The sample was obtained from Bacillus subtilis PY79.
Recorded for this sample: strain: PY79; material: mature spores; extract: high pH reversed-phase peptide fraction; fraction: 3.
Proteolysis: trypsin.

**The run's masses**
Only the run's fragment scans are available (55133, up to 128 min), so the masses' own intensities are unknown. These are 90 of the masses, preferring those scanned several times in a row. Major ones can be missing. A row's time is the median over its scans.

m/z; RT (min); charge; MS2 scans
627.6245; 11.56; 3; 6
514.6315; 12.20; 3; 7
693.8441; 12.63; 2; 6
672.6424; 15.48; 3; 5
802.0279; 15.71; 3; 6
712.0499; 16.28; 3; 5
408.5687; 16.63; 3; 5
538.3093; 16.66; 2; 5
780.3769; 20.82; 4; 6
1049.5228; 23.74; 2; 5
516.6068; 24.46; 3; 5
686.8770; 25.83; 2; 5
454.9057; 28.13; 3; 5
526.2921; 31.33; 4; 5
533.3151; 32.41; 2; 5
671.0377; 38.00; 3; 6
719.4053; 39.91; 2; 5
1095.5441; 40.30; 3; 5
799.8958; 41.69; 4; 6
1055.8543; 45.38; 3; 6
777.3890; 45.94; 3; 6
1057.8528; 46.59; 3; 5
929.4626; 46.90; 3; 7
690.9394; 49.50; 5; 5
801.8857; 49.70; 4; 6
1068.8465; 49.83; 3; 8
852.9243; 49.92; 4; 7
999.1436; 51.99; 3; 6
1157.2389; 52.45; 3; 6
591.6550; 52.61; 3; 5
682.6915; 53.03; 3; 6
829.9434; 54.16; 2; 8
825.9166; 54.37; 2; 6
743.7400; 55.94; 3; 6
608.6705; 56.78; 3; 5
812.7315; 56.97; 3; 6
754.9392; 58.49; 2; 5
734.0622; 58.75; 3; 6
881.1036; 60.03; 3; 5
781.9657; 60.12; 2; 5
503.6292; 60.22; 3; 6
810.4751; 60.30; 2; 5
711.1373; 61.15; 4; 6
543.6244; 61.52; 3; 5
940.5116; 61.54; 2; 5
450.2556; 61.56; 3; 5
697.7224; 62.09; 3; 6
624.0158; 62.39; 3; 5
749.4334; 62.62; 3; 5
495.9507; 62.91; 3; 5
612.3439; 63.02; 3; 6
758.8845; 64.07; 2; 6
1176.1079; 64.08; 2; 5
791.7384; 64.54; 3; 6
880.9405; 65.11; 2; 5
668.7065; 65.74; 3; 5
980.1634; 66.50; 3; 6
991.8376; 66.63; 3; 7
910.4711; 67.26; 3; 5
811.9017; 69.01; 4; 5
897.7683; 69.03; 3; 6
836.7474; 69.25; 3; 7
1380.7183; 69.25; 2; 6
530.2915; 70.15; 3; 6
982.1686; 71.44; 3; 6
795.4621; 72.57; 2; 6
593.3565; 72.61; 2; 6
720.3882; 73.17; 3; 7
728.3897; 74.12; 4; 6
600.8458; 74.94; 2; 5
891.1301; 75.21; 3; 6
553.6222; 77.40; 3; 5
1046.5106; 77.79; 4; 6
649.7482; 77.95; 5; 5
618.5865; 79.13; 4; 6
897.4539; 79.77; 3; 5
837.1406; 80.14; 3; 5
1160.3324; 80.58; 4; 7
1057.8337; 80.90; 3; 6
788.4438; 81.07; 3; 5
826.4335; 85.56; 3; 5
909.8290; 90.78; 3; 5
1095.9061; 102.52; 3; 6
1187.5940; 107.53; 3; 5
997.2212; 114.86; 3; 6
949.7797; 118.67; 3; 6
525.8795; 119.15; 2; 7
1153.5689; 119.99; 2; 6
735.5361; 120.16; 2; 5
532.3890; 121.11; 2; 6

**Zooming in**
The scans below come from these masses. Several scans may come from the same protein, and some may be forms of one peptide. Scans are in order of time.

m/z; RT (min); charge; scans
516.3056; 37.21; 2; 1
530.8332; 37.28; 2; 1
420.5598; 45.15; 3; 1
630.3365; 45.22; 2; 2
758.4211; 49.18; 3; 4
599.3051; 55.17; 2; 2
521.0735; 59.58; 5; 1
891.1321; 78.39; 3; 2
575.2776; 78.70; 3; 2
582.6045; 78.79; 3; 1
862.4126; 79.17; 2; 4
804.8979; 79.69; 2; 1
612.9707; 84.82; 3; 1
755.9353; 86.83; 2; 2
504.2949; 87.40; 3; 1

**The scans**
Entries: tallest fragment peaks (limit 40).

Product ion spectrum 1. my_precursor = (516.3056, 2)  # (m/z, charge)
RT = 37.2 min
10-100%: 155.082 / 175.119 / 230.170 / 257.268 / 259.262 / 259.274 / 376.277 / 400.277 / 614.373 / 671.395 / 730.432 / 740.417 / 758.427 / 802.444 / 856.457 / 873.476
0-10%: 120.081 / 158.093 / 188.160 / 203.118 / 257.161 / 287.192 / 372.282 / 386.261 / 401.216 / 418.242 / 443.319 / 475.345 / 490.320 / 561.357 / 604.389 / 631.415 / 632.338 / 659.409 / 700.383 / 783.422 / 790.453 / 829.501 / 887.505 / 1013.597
Peak assignments: 175.119 [y1 +R]; 418.242 [y4 +GSV]; 632.338 [y6 +DV]; 287.192 [b1 +[+229.1629]-G]; 400.277 [b2 +L]; 614.373 [b4 +DV]; 671.395 [b5 +G]; 758.427 [b6 +S]; 158.093 [y1-NH3]; 257.161 [y2-NH3]; 401.216 [y4-NH3]; 740.417 [b6-H2O]; 372.282 [a2]; 730.432 [a6]; 230.170 [intact tag]
Top candidate: [+229.1629]-GLDVGSVR (very strong)
From: 4-hydroxy-tetrahydrodipicolinate synthase (dapA, Q04796)

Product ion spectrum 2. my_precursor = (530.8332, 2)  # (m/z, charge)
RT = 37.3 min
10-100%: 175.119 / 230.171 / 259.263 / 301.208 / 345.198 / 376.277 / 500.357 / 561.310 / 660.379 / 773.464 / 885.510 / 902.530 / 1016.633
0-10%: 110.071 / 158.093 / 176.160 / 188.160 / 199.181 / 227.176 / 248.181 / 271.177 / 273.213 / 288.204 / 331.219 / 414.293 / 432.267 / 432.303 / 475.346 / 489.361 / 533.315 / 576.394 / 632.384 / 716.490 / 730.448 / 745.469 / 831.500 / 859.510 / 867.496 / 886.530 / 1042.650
Peak assignments: 175.119 [y1 +R]; 288.204 [y2 +I]; 500.357 [y4 +VI]; 730.448 [y6 +TE]; 331.219 [b1 +[+229.1629]-T]; 432.267 [b2 +T]; 561.310 [b3 +E]; 660.379 [b4 +V]; 773.464 [b5 +I]; 158.093 [y1-NH3]; 271.177 [y2-NH3]; 533.315 [a3]; 632.384 [a4]; 745.469 [a5]; 230.171 [intact tag]
Top candidate: [+229.1629]-TTEVIIR (very strong)
From: Ribosome biogenesis GTPase A (rbgA, O31743)

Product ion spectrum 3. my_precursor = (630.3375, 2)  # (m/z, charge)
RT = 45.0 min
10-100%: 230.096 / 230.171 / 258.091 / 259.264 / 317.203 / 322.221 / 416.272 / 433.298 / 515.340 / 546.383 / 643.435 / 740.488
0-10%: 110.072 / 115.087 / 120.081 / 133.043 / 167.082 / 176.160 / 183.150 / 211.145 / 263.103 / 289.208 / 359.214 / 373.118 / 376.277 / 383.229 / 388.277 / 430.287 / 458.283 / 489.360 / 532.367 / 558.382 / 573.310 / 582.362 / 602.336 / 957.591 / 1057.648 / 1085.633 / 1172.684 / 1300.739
Peak assignments: 376.277 [y1 +K[+229.1629]]; 433.298 [y2 +G]; 546.383 [y3 +I]; 643.435 [y4 +P]; 322.221 [y4²⁺]; 740.488 [y5 +P]; 263.103 [b2 +FD]; 416.272 [y2-NH3]; 183.150 [internal PI-CO]; 211.145 [internal PI]; 230.096 [internal PC[+57.0215]-CO]; 258.091 [internal PC[+57.0215]]; 373.118 [internal DPC[+57.0215]]; 120.081 [imm F]; 133.043 [imm C(cam)]; 230.171 [intact tag]
Top candidate: FDPC[+57.0215]PPIGK[+229.1629] (very strong)
From: Protein CotJA (cotJA, Q45536)

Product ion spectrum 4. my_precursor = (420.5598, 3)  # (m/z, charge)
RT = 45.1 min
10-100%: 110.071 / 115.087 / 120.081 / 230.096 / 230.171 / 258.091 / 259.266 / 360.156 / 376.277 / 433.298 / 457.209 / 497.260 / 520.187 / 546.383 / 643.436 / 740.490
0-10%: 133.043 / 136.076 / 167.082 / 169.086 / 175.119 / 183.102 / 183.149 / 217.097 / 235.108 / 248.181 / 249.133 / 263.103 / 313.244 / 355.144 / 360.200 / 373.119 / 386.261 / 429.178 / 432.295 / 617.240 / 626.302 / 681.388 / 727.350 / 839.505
The same neutral mass as scan 3, in a different charge state and at about the same time. Shared peaks include scan 3's b2, y1, y2, y3, y4 and y5.
Peak assignments: 376.277 [y1 +K[+229.1629]]; 433.298 [y2 +G]; 546.383 [y3 +I]; 643.436 [y4 +P]; 740.490 [y5 +P]; 263.103 [b2 +FD]; 360.156 [b3 +P]; 520.187 [b4 +C[+57.0215]]; 617.240 [b5 +P]; 235.108 [a2]; 230.096 [internal PC[+57.0215]-CO]; 258.091 [internal PC[+57.0215]]; 355.144 [internal PC[+57.0215]P]; 373.119 [internal DPC[+57.0215]]; 120.081 [imm F]; 133.043 [imm C(cam)]; 230.171 [intact tag]
Top candidate: FDPC[+57.0215]PPIGK[+229.1629] (very strong)
From: Protein CotJA (cotJA, Q45536)

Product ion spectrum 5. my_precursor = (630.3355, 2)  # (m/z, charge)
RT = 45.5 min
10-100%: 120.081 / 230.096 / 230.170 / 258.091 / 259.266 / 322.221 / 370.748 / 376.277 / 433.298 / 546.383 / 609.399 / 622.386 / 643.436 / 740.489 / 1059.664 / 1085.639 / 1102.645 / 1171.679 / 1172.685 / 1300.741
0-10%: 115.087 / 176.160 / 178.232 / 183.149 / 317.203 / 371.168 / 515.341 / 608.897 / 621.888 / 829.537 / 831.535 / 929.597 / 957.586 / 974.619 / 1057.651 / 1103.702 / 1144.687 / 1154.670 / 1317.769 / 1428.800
Same neutral mass as scan 4, in a different charge state and at about the same time. The peaks in common include that scan's y1, y2, y3, y4 and y5.
Peak assignments: 376.277 [y1 +K[+229.1629]]; 433.298 [y2 +G]; 546.383 [y3 +I]; 643.436 [y4 +P]; 322.221 [y4²⁺]; 740.489 [y5 +P]; 370.748 [y5²⁺]; 230.096 [internal PC[+57.0215]-CO]; 258.091 [internal PC[+57.0215]]; 120.081 [imm F]; 230.170 [intact tag]
Top candidate: FDPC[+57.0215]PPIGK[+229.1629] (very strong)
From: Protein CotJA (cotJA, Q45536)

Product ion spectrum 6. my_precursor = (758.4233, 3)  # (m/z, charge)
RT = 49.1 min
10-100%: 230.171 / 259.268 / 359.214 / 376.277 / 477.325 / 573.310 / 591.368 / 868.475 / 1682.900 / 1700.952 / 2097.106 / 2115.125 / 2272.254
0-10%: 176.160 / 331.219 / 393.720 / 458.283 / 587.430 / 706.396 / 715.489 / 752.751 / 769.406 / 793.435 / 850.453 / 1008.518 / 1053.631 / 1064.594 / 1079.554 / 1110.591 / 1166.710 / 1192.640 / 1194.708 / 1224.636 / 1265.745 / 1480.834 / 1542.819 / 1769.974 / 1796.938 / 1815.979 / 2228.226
Peak assignments: 376.277 [y1 +K[+229.1629]]; 477.325 [y2 +T]; 591.368 [y3 +N]; 706.396 [y4 +N[+0.9840]]; 850.453 [y6 +GS]; 1008.518 [y8 +GT]; 1079.554 [y9 +A]; 1192.640 [y10 +I]; 1700.952 [y15]; 1815.979 [y16 +N[+0.9840]]; 359.214 [b1 +[+229.1629]-E]; 458.283 [b2 +V]; 573.310 [b3 +N[+0.9840]]; 393.720 [b5²⁺ +GR]; 1194.708 [b9]; 1265.745 [b10 +A]; 1480.834 [b13 +GTG]; 1682.900 [b15 +SN[+0.9840]]; 1796.938 [b16 +N]; 769.406 [b5-NH3]; 868.475 [b6-NH3]; 1064.594 [b8-NH3]; 331.219 [a1]; 1166.710 [a9]; 752.751 [parent-NH3³⁺]; 230.171 [intact tag]
Top candidate: [+229.1629]-EVN[+0.9840]GRVPVIAGTGSN[+0.9840]NTK[+229.1629] (very strong)
From: 4-hydroxy-tetrahydrodipicolinate synthase (dapA, Q04796)

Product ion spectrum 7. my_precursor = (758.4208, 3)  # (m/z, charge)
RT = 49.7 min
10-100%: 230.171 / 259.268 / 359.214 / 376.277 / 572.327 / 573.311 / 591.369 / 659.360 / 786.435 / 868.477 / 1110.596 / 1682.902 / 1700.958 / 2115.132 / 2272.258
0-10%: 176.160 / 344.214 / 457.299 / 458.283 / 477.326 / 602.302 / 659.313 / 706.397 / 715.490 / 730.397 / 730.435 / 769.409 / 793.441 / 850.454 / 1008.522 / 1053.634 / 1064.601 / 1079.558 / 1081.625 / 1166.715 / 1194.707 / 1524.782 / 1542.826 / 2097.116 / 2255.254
Same precursor as scan 6. Shared peaks include scan 6's y1, y2, y3, y4, y6, y8, y9 and y15.
Peak assignments: 376.277 [y1 +K[+229.1629]]; 477.326 [y2 +T]; 591.369 [y3 +N]; 706.397 [y4 +N[+0.9840]]; 850.454 [y6 +GS]; 1008.522 [y8 +GT]; 1079.558 [y9 +A]; 1700.958 [y15]; 359.214 [b1 +[+229.1629]-E]; 458.283 [b2 +V]; 573.311 [b3 +N[+0.9840]]; 786.435 [b5 +GR]; 1081.625 [b8 +VPV]; 1194.707 [b9 +I]; 1682.902 [b15]; 769.409 [b5-NH3]; 868.477 [b6-NH3]; 1064.601 [b8-NH3]; 1053.634 [a8]; 1166.715 [a9]; 230.171 [intact tag]
Top candidate: [+229.1629]-EVN[+0.9840]GRVPVIAGTGSN[+0.9840]NTK[+229.1629] (very strong)
From: 4-hydroxy-tetrahydrodipicolinate synthase (dapA, Q04796)

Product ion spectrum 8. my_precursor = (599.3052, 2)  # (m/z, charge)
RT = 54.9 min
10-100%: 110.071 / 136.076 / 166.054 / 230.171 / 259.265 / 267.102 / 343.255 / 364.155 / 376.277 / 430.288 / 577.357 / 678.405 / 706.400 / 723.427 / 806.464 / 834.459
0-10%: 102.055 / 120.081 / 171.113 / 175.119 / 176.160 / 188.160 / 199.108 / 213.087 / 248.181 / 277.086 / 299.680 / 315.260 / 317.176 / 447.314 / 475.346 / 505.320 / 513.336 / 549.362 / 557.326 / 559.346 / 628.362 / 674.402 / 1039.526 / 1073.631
Peak assignments: 166.054 [y1 +M[+15.9949]]; 267.102 [y2 +T]; 364.155 [y3 +P]; 343.255 [b1 +[+229.1629]-L]; 430.288 [b2 +S]; 577.357 [b3 +F]; 706.400 [b4 +E]; 834.459 [b5 +Q]; 559.346 [b3-H2O]; 315.260 [a1]; 549.362 [a3]; 678.405 [a4]; 806.464 [a5]; 102.055 [imm E]; 120.081 [imm F]; 230.171 [intact tag]
Top candidate: [+229.1629]-LSFEQPTM[+15.9949] (very strong)
From: Ribosome biogenesis GTPase A (rbgA, O31743)

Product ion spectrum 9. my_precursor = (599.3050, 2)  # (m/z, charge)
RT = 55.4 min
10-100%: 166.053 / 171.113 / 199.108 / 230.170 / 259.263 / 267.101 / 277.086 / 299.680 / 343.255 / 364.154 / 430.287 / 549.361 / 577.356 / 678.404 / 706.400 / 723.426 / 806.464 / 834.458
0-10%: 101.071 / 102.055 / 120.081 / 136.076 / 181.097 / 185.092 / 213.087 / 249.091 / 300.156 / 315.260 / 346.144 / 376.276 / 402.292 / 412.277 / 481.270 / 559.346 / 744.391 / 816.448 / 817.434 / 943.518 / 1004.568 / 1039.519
Same precursor as scan 8. Shared peaks include that scan's b1, b2, b3, b4, b5, y1, y2 and y3.
Peak assignments: 166.053 [y1 +M[+15.9949]]; 267.101 [y2 +T]; 364.154 [y3 +P]; 343.255 [b1 +[+229.1629]-L]; 430.287 [b2 +S]; 577.356 [b3 +F]; 706.400 [b4 +E]; 834.458 [b5 +Q]; 249.091 [y2-H2O]; 300.156 [y3-CH4SO]; 346.144 [y3-H2O]; 412.277 [b2-H2O]; 559.346 [b3-H2O]; 816.448 [b5-H2O]; 817.434 [b5-NH3]; 315.260 [a1]; 402.292 [a2]; 549.361 [a3]; 678.404 [a4]; 806.464 [a5]; 171.113 [internal PT-CO]; 181.097 [internal PT-H2O]; 199.108 [internal PT]; 101.071 [imm Q]; 102.055 [imm E]; 120.081 [imm F]; 230.170 [intact tag]
Top candidate: [+229.1629]-LSFEQPTM[+15.9949] (very strong)
From: Ribosome biogenesis GTPase A (rbgA, O31743)

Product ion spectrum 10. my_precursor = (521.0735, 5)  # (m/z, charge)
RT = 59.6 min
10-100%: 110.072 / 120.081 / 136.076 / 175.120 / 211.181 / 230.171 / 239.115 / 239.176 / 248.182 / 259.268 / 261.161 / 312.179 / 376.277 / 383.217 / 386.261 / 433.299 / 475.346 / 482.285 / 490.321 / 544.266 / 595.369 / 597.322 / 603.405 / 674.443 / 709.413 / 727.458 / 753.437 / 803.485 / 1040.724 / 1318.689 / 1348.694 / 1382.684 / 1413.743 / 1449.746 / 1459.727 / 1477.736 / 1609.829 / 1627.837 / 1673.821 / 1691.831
Peak assignments: -
Top candidate: no peptide assigned

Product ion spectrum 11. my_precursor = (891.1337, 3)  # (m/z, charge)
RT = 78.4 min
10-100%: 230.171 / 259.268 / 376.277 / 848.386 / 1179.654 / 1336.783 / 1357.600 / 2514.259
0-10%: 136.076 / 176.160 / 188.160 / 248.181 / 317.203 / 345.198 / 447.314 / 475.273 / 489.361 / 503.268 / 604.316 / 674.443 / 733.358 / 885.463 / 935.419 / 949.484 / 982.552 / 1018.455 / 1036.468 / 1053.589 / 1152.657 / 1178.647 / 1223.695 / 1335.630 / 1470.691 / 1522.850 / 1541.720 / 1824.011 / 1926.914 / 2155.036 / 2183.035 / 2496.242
Peak assignments: -
Top candidate: no peptide assigned

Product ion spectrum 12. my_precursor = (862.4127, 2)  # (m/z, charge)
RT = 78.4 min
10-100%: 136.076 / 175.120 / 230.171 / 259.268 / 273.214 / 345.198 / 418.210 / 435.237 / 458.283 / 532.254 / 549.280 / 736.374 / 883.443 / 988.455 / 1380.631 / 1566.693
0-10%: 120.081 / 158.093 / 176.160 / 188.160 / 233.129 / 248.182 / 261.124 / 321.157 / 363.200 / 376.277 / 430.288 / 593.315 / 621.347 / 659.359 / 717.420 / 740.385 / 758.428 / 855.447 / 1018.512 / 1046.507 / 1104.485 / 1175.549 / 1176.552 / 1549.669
Peak assignments: 175.120 [y1 +R]; 435.237 [y3 +PY]; 549.280 [y4 +N]; 988.455 [y7 +FYE]; 345.198 [b1 +[+229.1629]-D]; 458.283 [b2 +L]; 621.347 [b3 +Y]; 736.374 [b4 +D]; 883.443 [b5 +F]; 1046.507 [b6 +Y]; 1175.549 [b7 +E]; 158.093 [y1-NH3]; 321.157 [y2-NH3]; 418.210 [y3-NH3]; 532.254 [y4-NH3]; 430.288 [a2]; 855.447 [a5]; 1018.512 [a6]; 233.129 [internal PY-CO]; 261.124 [internal PY]; 120.081 [imm F]; 136.076 [imm Y]; 230.171 [intact tag]; 1176.552 [b7 13C]
Top candidate: [+229.1629]-DLYDFYENPYR (very strong)
From: Protein CotJA (cotJA, Q45536)

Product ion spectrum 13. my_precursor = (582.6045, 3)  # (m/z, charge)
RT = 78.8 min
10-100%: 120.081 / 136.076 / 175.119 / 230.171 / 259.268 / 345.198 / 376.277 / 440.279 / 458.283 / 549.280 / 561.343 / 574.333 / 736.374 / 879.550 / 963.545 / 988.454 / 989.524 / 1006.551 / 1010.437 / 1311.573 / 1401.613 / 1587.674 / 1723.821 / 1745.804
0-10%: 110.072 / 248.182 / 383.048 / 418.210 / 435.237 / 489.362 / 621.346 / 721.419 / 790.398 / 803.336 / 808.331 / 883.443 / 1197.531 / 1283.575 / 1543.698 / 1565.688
Compared with scan 12, the neutral mass is about 21.98 Da heavier. Recurring here: that scan's b1, b2, b3, b4, b5, y1, y3 and y4. Moved by the same mass: that scan's b7 to 1197.531, y7 to 1010.437.
Peak assignments: 175.119 [y1 +R]; 435.237 [y3 +PY]; 549.280 [y4 +N]; 1010.437 [y7 +FYE[+21.9819]]; 1401.613 [y10 +LYD]; 345.198 [b1 +[+229.1629]-D]; 458.283 [b2 +L]; 621.346 [b3 +Y]; 736.374 [b4 +D]; 883.443 [b5 +F]; 1197.531 [b7 +YE[+21.9819]]; 1311.573 [b8 +N]; 418.210 [y3-NH3]; 1283.575 [a8]; 1745.804 [parent]; 120.081 [imm F]; 136.076 [imm Y]; 230.171 [intact tag]
Top candidate: [+229.1629]-DLYDFYENPYR plus a sodium ion in place of a proton (+21.982 Da), site not determined (strong)
From: Protein CotJA (cotJA, Q45536)

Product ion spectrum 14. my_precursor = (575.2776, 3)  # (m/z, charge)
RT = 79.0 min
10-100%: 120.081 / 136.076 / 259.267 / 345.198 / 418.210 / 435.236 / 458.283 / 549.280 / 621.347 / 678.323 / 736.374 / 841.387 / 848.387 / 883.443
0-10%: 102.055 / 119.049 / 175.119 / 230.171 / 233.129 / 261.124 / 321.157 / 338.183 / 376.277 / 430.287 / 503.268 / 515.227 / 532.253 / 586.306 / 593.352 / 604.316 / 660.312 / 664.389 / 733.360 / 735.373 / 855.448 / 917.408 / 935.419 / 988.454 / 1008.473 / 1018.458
Same neutral mass as scan 12, in a different charge state. Recurring here: scan 12's b2, b3, b4, b5, y1, y3, y4 and y7.
Peak assignments: 175.119 [y1 +R]; 338.183 [y2 +Y]; 435.236 [y3 +P]; 549.280 [y4 +N]; 678.323 [y5 +E]; 841.387 [y6 +Y]; 988.454 [y7 +F]; 345.198 [b1 +[+229.1629]-D]; 458.283 [b2 +L]; 621.347 [b3 +Y]; 736.374 [b4 +D]; 883.443 [b5 +F]; 321.157 [y2-NH3]; 418.210 [y3-NH3]; 532.253 [y4-NH3]; 660.312 [y5-H2O]; 430.287 [a2]; 593.352 [a3]; 855.448 [a5]; 233.129 [internal PY-CO]; 261.124 [internal PY]; 102.055 [imm E]; 120.081 [imm F]; 136.076 [imm Y]; 230.171 [intact tag]
Top candidate: [+229.1629]-DLYDFYENPYR (very strong)
From: Protein CotJA (cotJA, Q45536)

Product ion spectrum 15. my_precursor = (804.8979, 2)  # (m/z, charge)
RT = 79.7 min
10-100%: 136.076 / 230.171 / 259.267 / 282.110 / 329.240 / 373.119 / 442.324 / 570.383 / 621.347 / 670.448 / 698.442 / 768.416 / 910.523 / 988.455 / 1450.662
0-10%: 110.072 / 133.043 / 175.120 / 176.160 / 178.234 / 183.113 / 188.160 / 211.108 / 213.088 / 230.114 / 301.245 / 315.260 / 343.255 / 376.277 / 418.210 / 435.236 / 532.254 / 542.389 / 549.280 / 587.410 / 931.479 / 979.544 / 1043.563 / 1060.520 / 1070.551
Against scan 12, this peptide measures about 115.03 Da lighter. The peaks in common include that scan's y1, y3, y4 and y7. Moved by the same mass: that scan's b2 to 343.255 (b1 here), b4 to 621.347 (b3 here), b5 to 768.416 (b4 here), b6 to 931.479 (b5 here), b7 to 1060.520 (b6 here).
Peak assignments: 175.120 [y1 +R]; 435.236 [y3 +PY]; 549.280 [y4 +N]; 988.455 [y7 +FYE]; 343.255 [b1 +[+229.1629]-L]; 621.347 [b3 +YD]; 768.416 [b4 +F]; 931.479 [b5 +Y]; 1060.520 [b6 +E]; 418.210 [y3-NH3]; 532.254 [y4-NH3]; 315.260 [a1]; 136.076 [imm Y]; 230.171 [intact tag]
Top candidate: [+229.1629]-LYDFYENPYR (very strong)
From: Protein CotJA (cotJA, Q45536)

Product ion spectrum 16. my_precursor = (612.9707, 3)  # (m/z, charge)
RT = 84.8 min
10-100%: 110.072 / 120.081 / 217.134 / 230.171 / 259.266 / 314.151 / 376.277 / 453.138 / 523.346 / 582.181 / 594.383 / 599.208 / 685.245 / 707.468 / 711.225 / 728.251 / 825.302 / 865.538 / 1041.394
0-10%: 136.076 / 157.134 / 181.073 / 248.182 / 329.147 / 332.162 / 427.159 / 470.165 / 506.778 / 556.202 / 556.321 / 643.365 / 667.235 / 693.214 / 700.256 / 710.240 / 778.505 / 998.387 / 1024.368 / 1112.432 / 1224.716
Peak assignments: -
Top candidate: no peptide assigned

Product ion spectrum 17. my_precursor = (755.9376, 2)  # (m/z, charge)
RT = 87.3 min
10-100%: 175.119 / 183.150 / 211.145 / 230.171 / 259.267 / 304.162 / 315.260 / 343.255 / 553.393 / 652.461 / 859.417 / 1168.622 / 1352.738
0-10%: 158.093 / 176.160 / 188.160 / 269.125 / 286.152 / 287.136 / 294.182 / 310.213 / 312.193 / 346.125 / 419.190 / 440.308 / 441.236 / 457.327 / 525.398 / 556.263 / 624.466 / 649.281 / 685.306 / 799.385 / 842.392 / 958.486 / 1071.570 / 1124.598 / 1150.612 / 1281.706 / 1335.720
Peak assignments: 175.119 [y1 +R]; 304.162 [y2 +E]; 419.190 [y3 +D]; 649.281 [y5 +TE]; 859.417 [y7 +PL]; 958.486 [y8 +V]; 1071.570 [y9 +L]; 1168.622 [y10 +P]; 343.255 [b1 +[+229.1629]-L]; 440.308 [b2 +P]; 553.393 [b3 +L]; 652.461 [b4 +V]; 158.093 [y1-NH3]; 286.152 [y2-H2O]; 287.136 [y2-NH3]; 842.392 [y7-NH3]; 1150.612 [y10-H2O]; 315.260 [a1]; 525.398 [a3]; 624.466 [a4]; 183.150 [internal PL-CO]; 211.145 [internal PL]; 294.182 [internal PLT-H2O]; 310.213 [internal PLV]; 312.193 [internal PLT]; 346.125 [internal TED]; 441.236 [internal PLTE]; 556.263 [internal PLTED]; 685.306 [internal PLTEDE]; 230.171 [intact tag]
Top candidate: [+229.1629]-LPLVPLTEDER (very strong)
From: 4-hydroxy-tetrahydrodipicolinate synthase (dapA, Q04796)

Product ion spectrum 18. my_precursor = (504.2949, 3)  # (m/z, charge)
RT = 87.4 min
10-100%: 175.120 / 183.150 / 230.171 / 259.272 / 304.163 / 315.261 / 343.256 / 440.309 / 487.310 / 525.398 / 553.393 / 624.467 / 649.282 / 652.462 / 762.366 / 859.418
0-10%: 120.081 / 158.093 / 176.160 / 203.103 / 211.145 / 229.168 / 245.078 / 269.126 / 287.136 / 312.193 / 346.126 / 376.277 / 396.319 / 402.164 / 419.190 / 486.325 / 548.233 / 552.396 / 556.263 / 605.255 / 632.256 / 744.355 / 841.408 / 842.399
Same neutral mass as scan 17, at another charge and at about the same time. The peaks in common include scan 17's b2, b3, b4, y1, y2, y3, y5 and y7.
Peak assignments: 175.120 [y1 +R]; 304.163 [y2 +E]; 419.190 [y3 +D]; 548.233 [y4 +E]; 649.282 [y5 +T]; 762.366 [y6 +L]; 859.418 [y7 +P]; 343.256 [b1 +[+229.1629]-L]; 440.309 [b2 +P]; 553.393 [b3 +L]; 652.462 [b4 +V]; 158.093 [y1-NH3]; 287.136 [y2-NH3]; 402.164 [y3-NH3]; 632.256 [y5-NH3]; 744.355 [y6-H2O]; 841.408 [y7-H2O]; 842.399 [y7-NH3]; 315.261 [a1]; 525.398 [a3]; 624.467 [a4]; 183.150 [internal PL-CO]; 211.145 [internal PL]; 245.078 [internal ED]; 312.193 [internal PLT]; 346.126 [internal TED]; 556.263 [internal PLTED]; 230.171 [intact tag]
Top candidate: [+229.1629]-LPLVPLTEDER (very strong)
From: 4-hydroxy-tetrahydrodipicolinate synthase (dapA, Q04796)

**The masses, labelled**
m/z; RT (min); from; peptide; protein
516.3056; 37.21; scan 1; [+229.1629]-GLDVGSVR; dapA
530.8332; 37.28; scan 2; [+229.1629]-TTEVIIR; rbgA
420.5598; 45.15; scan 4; FDPC[+57.0215]PPIGK[+229.1629]; cotJA
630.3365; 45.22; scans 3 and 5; FDPC[+57.0215]PPIGK[+229.1629]; cotJA
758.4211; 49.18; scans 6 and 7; [+229.1629]-EVN[+0.9840]GRVPVIAGTGSN[+0.9840]NTK[+229.1629]; dapA
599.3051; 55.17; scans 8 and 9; [+229.1629]-LSFEQPTM[+15.9949]; rbgA
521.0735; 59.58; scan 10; unknown; -
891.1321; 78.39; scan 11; unknown; -
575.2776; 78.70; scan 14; [+229.1629]-DLYDFYENPYR; cotJA
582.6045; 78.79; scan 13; [+229.1629]-DLYDFYENPYR plus a sodium ion in place of a proton (+21.982 Da), site not determined; cotJA
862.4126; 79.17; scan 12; [+229.1629]-DLYDFYENPYR; cotJA
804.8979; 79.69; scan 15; [+229.1629]-LYDFYENPYR; cotJA
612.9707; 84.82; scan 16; unknown; -
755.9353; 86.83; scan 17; [+229.1629]-LPLVPLTEDER; dapA
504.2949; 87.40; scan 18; [+229.1629]-LPLVPLTEDER; dapA

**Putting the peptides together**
- Scans 1, 6, 7, 17 and 18: 3 peptides of 4-hydroxy-tetrahydrodipicolinate synthase (dapA, Q04796). These scans cover residues 67-84 and 262-280 of its 290 residues.
- Scans 2, 8 and 9: 2 peptides of Ribosome biogenesis GTPase A (rbgA, O31743). These scans cover residues 259-265 and 275-282 of its 282 residues.
- Scans 3, 4, 5, 12, 13, 14 and 15: 3 peptides of Protein CotJA (cotJA, Q45536). These scans cover residues 20-28 and 63-73 of its 82 residues.